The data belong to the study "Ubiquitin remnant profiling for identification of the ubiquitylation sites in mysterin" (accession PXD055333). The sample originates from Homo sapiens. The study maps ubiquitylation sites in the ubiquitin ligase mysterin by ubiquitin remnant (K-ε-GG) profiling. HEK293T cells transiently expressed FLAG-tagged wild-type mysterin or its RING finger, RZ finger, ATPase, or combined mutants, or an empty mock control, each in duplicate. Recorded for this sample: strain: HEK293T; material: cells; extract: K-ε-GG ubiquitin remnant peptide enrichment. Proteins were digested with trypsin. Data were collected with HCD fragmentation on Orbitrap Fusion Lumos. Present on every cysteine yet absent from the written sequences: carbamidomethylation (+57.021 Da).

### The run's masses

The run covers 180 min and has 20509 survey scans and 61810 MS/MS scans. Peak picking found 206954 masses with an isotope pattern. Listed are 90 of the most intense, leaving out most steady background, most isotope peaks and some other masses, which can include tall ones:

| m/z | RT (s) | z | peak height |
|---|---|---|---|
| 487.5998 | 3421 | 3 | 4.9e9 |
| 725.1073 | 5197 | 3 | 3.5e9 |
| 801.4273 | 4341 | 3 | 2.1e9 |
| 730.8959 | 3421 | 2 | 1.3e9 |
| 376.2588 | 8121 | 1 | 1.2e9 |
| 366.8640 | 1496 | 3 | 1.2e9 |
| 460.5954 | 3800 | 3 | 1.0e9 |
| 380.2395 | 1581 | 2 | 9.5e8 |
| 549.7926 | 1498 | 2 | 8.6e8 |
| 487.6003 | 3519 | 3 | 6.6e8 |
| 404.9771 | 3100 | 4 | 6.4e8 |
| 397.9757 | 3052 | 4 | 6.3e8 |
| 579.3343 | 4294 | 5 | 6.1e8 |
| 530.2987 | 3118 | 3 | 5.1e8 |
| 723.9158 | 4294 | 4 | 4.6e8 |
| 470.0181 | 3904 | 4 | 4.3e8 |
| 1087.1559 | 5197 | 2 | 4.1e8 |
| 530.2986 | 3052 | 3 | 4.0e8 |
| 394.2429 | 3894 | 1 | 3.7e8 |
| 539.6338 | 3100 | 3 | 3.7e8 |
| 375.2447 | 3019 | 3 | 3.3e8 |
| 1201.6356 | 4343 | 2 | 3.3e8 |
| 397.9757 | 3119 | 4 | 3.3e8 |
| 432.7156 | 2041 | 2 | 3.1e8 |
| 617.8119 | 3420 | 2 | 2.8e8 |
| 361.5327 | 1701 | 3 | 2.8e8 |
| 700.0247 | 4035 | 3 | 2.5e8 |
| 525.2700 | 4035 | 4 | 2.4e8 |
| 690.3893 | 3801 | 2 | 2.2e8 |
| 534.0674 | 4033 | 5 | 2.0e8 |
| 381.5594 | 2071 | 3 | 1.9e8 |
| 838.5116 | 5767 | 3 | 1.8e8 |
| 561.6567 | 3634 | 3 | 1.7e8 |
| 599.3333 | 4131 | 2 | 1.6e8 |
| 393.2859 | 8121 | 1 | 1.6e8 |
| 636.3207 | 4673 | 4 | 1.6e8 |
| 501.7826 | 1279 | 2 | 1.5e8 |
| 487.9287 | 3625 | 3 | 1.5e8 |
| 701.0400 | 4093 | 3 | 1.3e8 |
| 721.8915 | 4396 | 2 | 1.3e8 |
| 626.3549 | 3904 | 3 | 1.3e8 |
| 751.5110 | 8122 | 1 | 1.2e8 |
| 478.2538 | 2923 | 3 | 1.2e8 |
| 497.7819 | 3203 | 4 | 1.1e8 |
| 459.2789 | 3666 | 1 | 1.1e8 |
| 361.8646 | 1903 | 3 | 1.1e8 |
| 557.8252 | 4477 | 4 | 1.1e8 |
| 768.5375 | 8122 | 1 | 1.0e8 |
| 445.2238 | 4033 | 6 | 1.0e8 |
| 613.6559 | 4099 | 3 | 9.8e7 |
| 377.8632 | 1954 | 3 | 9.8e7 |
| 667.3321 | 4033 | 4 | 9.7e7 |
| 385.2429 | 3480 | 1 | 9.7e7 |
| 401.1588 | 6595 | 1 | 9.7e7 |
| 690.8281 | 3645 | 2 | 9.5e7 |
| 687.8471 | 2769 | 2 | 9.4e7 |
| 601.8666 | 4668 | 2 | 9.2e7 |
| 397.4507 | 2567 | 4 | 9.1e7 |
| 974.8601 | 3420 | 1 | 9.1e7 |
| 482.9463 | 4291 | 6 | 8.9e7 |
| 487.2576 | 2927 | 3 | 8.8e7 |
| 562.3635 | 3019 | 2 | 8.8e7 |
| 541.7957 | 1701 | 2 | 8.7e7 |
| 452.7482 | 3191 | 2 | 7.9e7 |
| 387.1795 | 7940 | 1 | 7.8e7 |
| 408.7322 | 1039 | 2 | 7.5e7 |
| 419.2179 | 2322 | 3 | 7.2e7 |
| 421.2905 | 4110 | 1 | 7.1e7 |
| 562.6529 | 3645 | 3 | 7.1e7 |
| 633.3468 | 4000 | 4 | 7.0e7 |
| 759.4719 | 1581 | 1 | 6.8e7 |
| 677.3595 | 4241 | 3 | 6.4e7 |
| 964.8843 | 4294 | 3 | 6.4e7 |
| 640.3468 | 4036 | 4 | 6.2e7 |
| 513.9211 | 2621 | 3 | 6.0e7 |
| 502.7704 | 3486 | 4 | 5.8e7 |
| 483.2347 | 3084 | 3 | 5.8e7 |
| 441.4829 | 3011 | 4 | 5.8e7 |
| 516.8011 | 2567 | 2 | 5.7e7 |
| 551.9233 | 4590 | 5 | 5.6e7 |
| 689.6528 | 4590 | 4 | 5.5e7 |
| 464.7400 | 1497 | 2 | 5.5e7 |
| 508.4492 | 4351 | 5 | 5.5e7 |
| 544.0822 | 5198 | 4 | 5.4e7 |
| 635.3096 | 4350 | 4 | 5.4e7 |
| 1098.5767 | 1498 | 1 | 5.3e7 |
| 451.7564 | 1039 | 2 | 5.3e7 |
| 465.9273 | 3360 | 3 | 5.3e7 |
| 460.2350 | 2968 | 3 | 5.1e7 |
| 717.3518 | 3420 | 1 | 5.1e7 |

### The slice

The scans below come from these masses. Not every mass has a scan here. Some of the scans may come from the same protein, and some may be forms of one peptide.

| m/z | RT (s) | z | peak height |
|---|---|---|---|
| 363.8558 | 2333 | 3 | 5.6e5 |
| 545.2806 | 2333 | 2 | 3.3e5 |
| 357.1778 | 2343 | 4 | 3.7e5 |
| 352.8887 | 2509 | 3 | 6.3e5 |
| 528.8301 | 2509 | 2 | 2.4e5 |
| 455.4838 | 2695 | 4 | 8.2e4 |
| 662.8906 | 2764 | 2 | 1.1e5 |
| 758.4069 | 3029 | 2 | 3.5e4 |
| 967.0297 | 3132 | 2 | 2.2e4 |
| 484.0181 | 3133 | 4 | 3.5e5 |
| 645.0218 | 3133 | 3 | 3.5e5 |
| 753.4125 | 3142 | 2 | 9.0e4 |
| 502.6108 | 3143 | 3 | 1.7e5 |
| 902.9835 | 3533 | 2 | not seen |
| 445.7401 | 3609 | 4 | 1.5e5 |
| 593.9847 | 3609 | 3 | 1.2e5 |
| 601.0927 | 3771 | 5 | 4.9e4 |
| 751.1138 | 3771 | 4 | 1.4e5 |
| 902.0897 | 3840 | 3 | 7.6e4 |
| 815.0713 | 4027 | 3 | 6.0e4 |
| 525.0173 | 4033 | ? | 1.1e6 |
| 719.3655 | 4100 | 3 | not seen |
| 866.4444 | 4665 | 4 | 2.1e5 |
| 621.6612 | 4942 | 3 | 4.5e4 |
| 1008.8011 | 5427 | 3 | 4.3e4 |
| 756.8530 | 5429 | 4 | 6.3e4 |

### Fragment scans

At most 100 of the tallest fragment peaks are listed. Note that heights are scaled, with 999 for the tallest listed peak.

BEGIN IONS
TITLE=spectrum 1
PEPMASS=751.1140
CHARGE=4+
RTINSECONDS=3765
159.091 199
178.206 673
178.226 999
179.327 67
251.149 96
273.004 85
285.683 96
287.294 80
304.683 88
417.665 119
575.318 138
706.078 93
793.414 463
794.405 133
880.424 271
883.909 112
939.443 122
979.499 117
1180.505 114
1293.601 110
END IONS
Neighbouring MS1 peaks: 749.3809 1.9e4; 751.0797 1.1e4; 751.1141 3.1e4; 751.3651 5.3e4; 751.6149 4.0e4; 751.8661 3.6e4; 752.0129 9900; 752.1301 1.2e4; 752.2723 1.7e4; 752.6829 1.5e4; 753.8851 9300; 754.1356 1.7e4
What it could be:
1) LHTIEQAWEQETK(+114.04)LGNESSMDK(+114.04)AK (35%)
2) another sequence or form (65%)
Source protein: Centrosomal protein of 290 kDa (CEP290, O15078), if the peptide is right
Assignments: 575.318 [y4] | 880.424 [y7] | 1180.505 [y10] | 1293.601 [y11] | 251.149 [b2] | 793.414 [b7] | 979.499 [b8] | 159.091 [immonium W]

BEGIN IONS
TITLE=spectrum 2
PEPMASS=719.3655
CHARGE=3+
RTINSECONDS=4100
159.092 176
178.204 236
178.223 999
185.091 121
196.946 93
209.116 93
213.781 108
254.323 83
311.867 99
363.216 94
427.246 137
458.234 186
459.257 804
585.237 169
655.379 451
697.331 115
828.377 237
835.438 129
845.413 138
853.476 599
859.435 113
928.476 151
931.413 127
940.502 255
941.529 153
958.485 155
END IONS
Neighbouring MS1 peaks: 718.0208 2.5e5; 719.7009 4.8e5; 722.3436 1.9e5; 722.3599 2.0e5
What it could be:
1) QTAWDLMK(+114.04)QSPTPVPTNK (90%)
Source protein: Centrosomal protein of 290 kDa (CEP290, O15078)
Assignments: 459.257 [y4] | 655.379 [y6] | 853.476 [y8] | 427.246 [y8²⁺] | 940.502 [y9] | 835.438 [y14²⁺] | 928.476 [y15²⁺] | 585.237 [b5-NH3] | 697.331 [b6-H2O] | 828.377 [b7-H2O] | 185.091 [internal SP] | 458.234 [internal K(+114.04)QS] | 159.092 [immonium W]

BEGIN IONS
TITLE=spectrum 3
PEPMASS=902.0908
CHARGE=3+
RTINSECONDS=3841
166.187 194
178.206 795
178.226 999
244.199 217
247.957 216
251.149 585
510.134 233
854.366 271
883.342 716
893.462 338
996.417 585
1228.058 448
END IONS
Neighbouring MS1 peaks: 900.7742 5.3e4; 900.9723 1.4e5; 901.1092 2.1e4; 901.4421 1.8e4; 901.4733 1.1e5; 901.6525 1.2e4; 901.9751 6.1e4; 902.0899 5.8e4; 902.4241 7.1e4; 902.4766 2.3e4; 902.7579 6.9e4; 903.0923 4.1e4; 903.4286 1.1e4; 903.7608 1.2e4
What it could be:
1) LHTIEQAWEQETK(+114.04)LGNESSM(+15.99)DK (60%)
2) another sequence or form (40%)
Source protein: Centrosomal protein of 290 kDa (CEP290, O15078), if the peptide is right
Assignments: 883.342 [y8] | 996.417 [y9] | 251.149 [b2] | 854.366 [y14-H2O²⁺]

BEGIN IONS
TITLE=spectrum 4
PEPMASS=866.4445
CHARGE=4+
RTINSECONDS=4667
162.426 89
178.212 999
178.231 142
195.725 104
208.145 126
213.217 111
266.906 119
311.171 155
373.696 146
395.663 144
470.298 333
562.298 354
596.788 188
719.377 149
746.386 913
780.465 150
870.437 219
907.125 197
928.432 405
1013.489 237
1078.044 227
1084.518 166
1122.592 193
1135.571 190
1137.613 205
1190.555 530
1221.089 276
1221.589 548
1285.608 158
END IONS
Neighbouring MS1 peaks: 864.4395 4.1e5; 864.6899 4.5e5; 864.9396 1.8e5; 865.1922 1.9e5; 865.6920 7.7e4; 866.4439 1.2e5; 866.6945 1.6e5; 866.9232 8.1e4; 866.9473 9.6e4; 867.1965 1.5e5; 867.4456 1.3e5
What it could be:
1) VLKEPVNLEGDDTSLIHGK(+114.04)IPSEMPSPNFGK (90%)
Source protein: Sodium-dependent neutral amino acid transporter B(0)AT2 (SLC6A15, Q9H2J7)
Assignments: 562.298 [y5] | 746.386 [y7] | 373.696 [y7²⁺] | 1190.555 [y11] | 870.437 [y15²⁺] | 1221.089 [y22²⁺] | 1285.608 [y23²⁺] | 470.298 [b4] | 780.465 [b7] | 311.171 [internal PVN] | 1221.589 [y22²⁺ isotope]

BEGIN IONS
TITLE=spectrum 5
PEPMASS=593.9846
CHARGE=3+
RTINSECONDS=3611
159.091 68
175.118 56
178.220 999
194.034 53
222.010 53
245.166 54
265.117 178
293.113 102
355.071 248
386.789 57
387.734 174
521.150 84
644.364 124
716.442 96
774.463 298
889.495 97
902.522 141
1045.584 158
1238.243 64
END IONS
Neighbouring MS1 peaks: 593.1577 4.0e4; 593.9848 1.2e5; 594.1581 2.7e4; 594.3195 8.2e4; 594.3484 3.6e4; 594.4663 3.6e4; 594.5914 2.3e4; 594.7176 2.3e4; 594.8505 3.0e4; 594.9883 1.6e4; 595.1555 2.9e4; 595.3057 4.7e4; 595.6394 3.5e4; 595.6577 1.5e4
What it could be:
1) YESLK(+114.04)GVDPK(+114.04)FLR (90%)
Source protein: Large ribosomal subunit protein eL29 (RPL29, P47914)
Assignments: 175.118 [y1] | 774.463 [y5] | 387.734 [y5²⁺] | 889.495 [y6] | 1045.584 [y8] | 644.364 [y9²⁺] | 293.113 [b2] | 265.117 [a2]

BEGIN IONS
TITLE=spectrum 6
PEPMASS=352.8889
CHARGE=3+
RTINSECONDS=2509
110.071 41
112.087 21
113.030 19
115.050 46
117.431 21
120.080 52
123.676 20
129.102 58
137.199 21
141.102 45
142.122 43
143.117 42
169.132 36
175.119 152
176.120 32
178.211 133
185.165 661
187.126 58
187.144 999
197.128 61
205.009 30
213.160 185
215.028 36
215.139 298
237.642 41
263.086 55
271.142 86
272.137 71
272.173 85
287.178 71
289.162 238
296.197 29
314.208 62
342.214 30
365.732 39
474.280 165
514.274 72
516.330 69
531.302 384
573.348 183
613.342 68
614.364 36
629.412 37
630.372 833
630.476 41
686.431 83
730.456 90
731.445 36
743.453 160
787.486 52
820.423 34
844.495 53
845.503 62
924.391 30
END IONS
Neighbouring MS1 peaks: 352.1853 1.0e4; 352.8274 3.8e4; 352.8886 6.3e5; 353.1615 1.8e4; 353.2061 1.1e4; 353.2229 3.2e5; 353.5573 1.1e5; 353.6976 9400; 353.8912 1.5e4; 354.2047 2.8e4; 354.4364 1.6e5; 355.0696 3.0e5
What it could be:
1) VITLVK(+114.04)NR (99%)
Source protein: Dolichyl-phosphate beta-glucosyltransferase (ALG5, Q9Y673)
Assignments: 175.119 [y1] | 289.162 [y2] | 531.302 [y3] | 630.372 [y4] | 743.453 [y5] | 844.495 [y6] | 213.160 [b2] | 314.208 [b3] | 272.137 [y2-NH3] | 514.274 [y3-NH3] | 613.342 [y4-NH3] | 296.197 [b3-H2O] | 185.165 [a2] | 187.144 [internal IT-CO] | 197.128 [internal IT-H2O] | 215.139 [internal IT] | 342.214 [internal VK(+114.04)] | 112.087 [immonium R-NH3] | 176.120 [y1 isotope]

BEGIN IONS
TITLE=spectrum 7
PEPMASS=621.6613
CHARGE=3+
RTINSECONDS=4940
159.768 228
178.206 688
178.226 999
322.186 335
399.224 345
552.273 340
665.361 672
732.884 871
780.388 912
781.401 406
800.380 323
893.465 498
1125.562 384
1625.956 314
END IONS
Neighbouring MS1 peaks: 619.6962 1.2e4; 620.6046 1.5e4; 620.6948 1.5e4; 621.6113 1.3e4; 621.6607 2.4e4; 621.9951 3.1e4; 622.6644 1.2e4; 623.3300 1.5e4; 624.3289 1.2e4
What it could be:
1) VGLEPK(+114.04)TMIDLTEFR (99%)
Source protein: Centrosomal protein of 290 kDa (CEP290, O15078)
Assignments: 322.186 [y2] | 552.273 [y4] | 665.361 [y5] | 780.388 [y6] | 893.465 [y7] | 1125.562 [y9] | 732.884 [y11²⁺] | 399.224 [b4]

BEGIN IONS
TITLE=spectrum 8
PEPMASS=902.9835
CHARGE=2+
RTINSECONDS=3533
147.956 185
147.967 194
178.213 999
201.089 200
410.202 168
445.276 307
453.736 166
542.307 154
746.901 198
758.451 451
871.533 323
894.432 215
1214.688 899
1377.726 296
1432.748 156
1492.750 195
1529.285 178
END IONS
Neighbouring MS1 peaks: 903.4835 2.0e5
What it could be:
1) EAINYSQQLAK(+114.04)ANLK (90%)
Source protein: Centrosomal protein of 290 kDa (CEP290, O15078)
Assignments: 445.276 [y4] | 758.451 [y6] | 871.533 [y7] | 1214.688 [y10] | 1377.726 [y11] | 201.089 [b2] | 410.202 [b4-H2O]

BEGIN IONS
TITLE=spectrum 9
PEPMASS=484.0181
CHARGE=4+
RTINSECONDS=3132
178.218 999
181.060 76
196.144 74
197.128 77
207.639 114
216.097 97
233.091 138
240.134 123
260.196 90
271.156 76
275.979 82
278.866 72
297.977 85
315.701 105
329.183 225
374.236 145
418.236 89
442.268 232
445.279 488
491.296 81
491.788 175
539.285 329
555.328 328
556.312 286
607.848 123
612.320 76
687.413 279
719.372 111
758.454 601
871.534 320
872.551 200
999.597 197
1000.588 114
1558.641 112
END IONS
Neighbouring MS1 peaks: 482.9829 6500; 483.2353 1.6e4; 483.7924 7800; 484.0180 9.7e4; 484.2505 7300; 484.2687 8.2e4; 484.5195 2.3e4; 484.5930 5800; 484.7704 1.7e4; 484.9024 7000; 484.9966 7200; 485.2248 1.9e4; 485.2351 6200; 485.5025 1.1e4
Relative to scan 8, this peptide measures about 128.09 Da heavier. The peaks in common include that scan's y4, y6 and y7. Shifted by that mass: scan 8's b2 to 329.183 (b3 here).
What it could be:
1) KEAINYSQQLAK(+114.04)ANLK (99%)
Source protein: Centrosomal protein of 290 kDa (CEP290, O15078)
Assignments: 260.196 [y2] | 374.236 [y3] | 445.279 [y4] | 687.413 [y5] | 758.454 [y6] | 871.534 [y7] | 999.597 [y8] | 607.848 [y10²⁺] | 329.183 [b3] | 442.268 [b4] | 556.312 [b5] | 719.372 [b6] | 491.788 [y8-NH3²⁺] | 240.134 [b2-H2O] | 539.285 [b5-NH3] | 216.097 [internal SQ] | 555.328 [internal QLAK(+114.04)]

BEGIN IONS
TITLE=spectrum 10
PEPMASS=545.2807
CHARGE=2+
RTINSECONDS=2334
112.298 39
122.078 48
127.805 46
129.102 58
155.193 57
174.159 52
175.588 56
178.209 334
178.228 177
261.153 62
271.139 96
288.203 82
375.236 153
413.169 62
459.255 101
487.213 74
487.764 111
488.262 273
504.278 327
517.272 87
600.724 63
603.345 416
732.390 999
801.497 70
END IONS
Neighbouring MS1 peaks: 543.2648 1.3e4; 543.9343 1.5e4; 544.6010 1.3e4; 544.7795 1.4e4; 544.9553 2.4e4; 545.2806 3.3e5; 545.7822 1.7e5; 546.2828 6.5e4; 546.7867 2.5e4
What it could be:
1) DK(+114.04)EVESLR (99%)
Source protein: Centrosomal protein of 290 kDa (CEP290, O15078)
Assignments: 288.203 [y2] | 375.236 [y3] | 504.278 [y4] | 603.345 [y5] | 732.390 [y6] | 487.764 [y7²⁺] | 487.213 [b3]

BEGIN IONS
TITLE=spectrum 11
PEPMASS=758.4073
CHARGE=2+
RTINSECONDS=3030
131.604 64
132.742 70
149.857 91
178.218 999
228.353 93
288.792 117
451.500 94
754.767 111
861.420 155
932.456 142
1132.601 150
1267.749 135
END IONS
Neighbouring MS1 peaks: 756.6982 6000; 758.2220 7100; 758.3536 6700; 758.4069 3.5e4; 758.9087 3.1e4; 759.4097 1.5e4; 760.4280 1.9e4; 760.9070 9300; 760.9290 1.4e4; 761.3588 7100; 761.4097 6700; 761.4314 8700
What it could be:
1) AIQASLAK(+114.04)VCANR (90%)
Source protein: ATP-binding cassette sub-family B member 6 (ABCB6, Q9NP58)
Assignments: 861.420 [y6] | 932.456 [y7] | 1132.601 [y9]

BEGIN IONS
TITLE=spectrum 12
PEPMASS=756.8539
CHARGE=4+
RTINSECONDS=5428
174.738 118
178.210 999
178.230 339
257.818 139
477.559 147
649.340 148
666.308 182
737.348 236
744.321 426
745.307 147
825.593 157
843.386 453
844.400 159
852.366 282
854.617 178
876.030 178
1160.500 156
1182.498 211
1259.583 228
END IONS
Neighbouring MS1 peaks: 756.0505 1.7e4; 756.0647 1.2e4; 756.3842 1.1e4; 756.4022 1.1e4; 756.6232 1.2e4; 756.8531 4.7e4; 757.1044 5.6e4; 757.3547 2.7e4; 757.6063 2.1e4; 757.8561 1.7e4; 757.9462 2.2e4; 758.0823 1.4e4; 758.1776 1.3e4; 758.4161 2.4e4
What it could be:
1) RELDDDVTESVK(+114.04)DLLSNEDAADDAFK (90%)
Source protein: Sodium-dependent neutral amino acid transporter B(0)AT2 (SLC6A15, Q9H2J7)
Assignments: 666.308 [y6] | 737.348 [y7] | 852.366 [y8] | 1182.498 [y11] | 744.321 [b6] | 843.386 [b7] | 1160.500 [b10] | 1259.583 [b11]

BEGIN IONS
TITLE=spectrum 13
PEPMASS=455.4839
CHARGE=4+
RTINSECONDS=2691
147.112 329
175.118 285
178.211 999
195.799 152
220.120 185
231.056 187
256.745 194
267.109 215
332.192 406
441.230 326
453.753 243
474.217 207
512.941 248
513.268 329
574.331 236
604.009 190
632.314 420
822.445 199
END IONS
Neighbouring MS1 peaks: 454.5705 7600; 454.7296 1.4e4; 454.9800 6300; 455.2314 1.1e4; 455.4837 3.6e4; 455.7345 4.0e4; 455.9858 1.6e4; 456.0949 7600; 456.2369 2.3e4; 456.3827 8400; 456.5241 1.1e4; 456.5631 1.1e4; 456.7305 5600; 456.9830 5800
What it could be:
1) HEEEKFFLNAK(+114.04)GQK (90%)
Source protein: Dolichyl-phosphate beta-glucosyltransferase (ALG5, Q9Y673)
Assignments: 147.112 [y1] | 332.192 [y3] | 574.331 [y4] | 267.109 [b2] | 474.217 [b7²⁺]

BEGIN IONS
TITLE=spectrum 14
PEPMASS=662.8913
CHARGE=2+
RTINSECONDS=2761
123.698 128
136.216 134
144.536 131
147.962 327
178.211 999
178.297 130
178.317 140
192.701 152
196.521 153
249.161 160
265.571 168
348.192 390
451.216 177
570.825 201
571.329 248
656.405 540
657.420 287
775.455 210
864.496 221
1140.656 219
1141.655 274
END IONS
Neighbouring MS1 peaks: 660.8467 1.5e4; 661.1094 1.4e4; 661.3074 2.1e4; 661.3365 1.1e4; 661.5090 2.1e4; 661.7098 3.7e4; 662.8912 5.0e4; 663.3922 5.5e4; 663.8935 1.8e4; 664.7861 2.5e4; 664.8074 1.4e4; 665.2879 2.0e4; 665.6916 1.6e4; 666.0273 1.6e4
What it could be:
1) LAYIAHPK(+114.04)LGK (55%)
2) LAYIAHPKLGK(+114.04) (35%)
Source protein: Large ribosomal subunit protein eL29 (RPL29, P47914)
Assignments for the first candidate: 656.405 [y5] | 864.496 [y7] | 1140.656 [y9] | 570.825 [y9²⁺] | 348.192 [b3] | 571.329 [y9²⁺ isotope] | 1141.655 [y9 isotope]

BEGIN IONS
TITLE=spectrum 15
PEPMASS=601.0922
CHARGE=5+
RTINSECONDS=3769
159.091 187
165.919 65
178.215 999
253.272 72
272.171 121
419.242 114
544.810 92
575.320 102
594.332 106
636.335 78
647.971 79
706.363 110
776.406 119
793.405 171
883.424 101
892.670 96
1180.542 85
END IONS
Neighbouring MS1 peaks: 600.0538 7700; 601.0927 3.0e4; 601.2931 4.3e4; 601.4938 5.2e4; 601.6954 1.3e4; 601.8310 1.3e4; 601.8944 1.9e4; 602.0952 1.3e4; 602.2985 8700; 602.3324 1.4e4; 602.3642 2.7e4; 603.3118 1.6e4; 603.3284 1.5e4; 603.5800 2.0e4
What it could be:
1) LHTIEQAWEQETK(+114.04)LGNESSMDK(+114.04)AK (35%)
2) another sequence or form (65%)
Source protein: Centrosomal protein of 290 kDa (CEP290, O15078), if the peptide is right
Assignments: 575.320 [y4] | 706.363 [y5] | 793.405 [y6] | 1180.542 [y10] | 883.424 [y14²⁺] | 594.332 [b5] | 776.406 [b7-NH3] | 159.091 [immonium W]

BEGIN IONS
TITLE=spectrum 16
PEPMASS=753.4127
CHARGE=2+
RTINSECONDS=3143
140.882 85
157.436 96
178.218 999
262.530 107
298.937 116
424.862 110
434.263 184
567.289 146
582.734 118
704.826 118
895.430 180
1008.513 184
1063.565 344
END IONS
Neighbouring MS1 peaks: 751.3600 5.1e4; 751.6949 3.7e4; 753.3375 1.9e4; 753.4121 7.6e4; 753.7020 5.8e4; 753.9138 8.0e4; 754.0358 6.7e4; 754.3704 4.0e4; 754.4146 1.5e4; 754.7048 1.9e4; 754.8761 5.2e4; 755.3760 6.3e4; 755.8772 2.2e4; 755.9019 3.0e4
What it could be:
1) K(+114.04)SITNSDIVSISK (60%)
2) another sequence or form (40%)
Source protein: Centrosomal protein of 290 kDa (CEP290, O15078), if the peptide is right
Assignments: 434.263 [y4] | 1063.565 [y10]

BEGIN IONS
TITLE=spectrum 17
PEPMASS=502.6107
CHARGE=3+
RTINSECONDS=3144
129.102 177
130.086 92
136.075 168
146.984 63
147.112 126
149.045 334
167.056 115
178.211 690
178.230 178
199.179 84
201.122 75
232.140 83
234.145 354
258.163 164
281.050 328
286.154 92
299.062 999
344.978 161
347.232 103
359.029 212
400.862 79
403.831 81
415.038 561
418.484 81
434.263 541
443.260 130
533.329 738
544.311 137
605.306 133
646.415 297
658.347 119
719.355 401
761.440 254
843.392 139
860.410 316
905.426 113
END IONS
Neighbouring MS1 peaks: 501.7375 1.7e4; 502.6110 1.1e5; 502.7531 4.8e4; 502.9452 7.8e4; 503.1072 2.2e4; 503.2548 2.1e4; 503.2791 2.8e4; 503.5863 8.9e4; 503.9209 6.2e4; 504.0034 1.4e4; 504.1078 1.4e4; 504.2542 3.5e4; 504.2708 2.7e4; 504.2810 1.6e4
What it could be:
1) K(+114.04)SITNSDIVSISK (99%)
Source protein: Centrosomal protein of 290 kDa (CEP290, O15078)
Assignments: 147.112 [y1] | 234.145 [y2] | 347.232 [y3] | 434.263 [y4] | 533.329 [y5] | 646.415 [y6] | 761.440 [y7] | 443.260 [b3] | 544.311 [b4] | 658.347 [b5] | 860.410 [b7] | 129.102 [y1-H2O] | 130.086 [y1-NH3] | 258.163 [y5-H2O²⁺] | 843.392 [b7-NH3] | 201.122 [internal SI]

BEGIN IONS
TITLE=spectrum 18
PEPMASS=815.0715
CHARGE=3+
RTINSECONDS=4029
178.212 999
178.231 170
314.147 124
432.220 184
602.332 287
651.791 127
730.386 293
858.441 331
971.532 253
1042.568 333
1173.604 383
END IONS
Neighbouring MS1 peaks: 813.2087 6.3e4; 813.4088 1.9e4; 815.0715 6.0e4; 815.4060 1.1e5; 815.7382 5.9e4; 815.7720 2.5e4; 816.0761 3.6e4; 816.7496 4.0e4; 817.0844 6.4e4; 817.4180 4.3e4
What it could be:
1) NAQLDADK(+114.04)SNVMALQQGIQER (90%)
Source protein: Centrosomal protein of 290 kDa (CEP290, O15078)
Assignments: 432.220 [y3] | 602.332 [y5] | 730.386 [y6] | 858.441 [y7] | 971.532 [y8] | 1042.568 [y9] | 1173.604 [y10] | 314.147 [b3]

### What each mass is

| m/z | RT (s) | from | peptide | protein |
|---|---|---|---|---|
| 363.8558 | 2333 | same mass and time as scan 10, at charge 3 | DK(+114.04)EVESLR | CEP290 |
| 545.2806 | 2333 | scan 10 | DK(+114.04)EVESLR | CEP290 |
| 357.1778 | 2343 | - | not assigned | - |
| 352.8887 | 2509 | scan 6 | VITLVK(+114.04)NR | ALG5 |
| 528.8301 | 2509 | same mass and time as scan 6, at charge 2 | VITLVK(+114.04)NR | ALG5 |
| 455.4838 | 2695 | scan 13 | HEEEKFFLNAK(+114.04)GQK | ALG5 |
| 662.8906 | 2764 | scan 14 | LAYIAHPK(+114.04)LGK (site uncertain) | RPL29 |
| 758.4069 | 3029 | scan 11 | AIQASLAK(+114.04)VCANR | ABCB6 |
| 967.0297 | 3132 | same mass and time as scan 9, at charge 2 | KEAINYSQQLAK(+114.04)ANLK | CEP290 |
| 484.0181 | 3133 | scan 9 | KEAINYSQQLAK(+114.04)ANLK | CEP290 |
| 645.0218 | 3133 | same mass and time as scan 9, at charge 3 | KEAINYSQQLAK(+114.04)ANLK | CEP290 |
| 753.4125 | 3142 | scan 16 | K(+114.04)SITNSDIVSISK (uncertain) | CEP290, if the peptide is right |
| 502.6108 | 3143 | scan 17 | K(+114.04)SITNSDIVSISK | CEP290 |
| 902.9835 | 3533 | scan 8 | EAINYSQQLAK(+114.04)ANLK | CEP290 |
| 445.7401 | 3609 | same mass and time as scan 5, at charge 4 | YESLK(+114.04)GVDPK(+114.04)FLR | RPL29 |
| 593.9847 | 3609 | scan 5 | YESLK(+114.04)GVDPK(+114.04)FLR | RPL29 |
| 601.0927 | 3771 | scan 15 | LHTIEQAWEQETK(+114.04)LGNESSMDK(+114.04)AK (only a guess) | CEP290, if the peptide is right |
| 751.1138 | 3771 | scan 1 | LHTIEQAWEQETK(+114.04)LGNESSMDK(+114.04)AK (only a guess) | CEP290, if the peptide is right |
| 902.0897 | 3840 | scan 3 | LHTIEQAWEQETK(+114.04)LGNESSM(+15.99)DK (uncertain) | CEP290, if the peptide is right |
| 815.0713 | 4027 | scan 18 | NAQLDADK(+114.04)SNVMALQQGIQER | CEP290 |
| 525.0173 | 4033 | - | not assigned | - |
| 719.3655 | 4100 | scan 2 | QTAWDLMK(+114.04)QSPTPVPTNK | CEP290 |
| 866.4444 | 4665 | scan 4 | VLKEPVNLEGDDTSLIHGK(+114.04)IPSEMPSPNFGK | SLC6A15 |
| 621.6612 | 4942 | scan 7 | VGLEPK(+114.04)TMIDLTEFR | CEP290 |
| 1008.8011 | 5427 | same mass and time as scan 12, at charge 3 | RELDDDVTESVK(+114.04)DLLSNEDAADDAFK | SLC6A15 |
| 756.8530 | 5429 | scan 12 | RELDDDVTESVK(+114.04)DLLSNEDAADDAFK | SLC6A15 |

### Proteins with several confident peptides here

- Scans 2, 7, 8, 9, 10, 17 and 18: 7 peptides of Centrosomal protein of 290 kDa (CEP290, O15078). These scans cover residues 340-360, 507-521, 724-739, 1045-1057, 1177-1184 and 1601-1618 of its 2479 residues. Scans 1, 3, 15 and 16 may belong here too.
- Scans 4 and 12: 2 peptides of Sodium-dependent neutral amino acid transporter B(0)AT2 (SLC6A15, Q9H2J7). These scans cover residues 10-35 and 662-692 of its 730 residues.
- Scans 5 and 14: 2 peptides of Large ribosomal subunit protein eL29 (RPL29, P47914). These scans cover residues 29-41 and 96-106 of its 159 residues.
- Scans 6 and 13: 2 peptides of Dolichyl-phosphate beta-glucosyltransferase (ALG5, Q9Y673). These scans cover residues 40-53 and 134-141 of its 324 residues.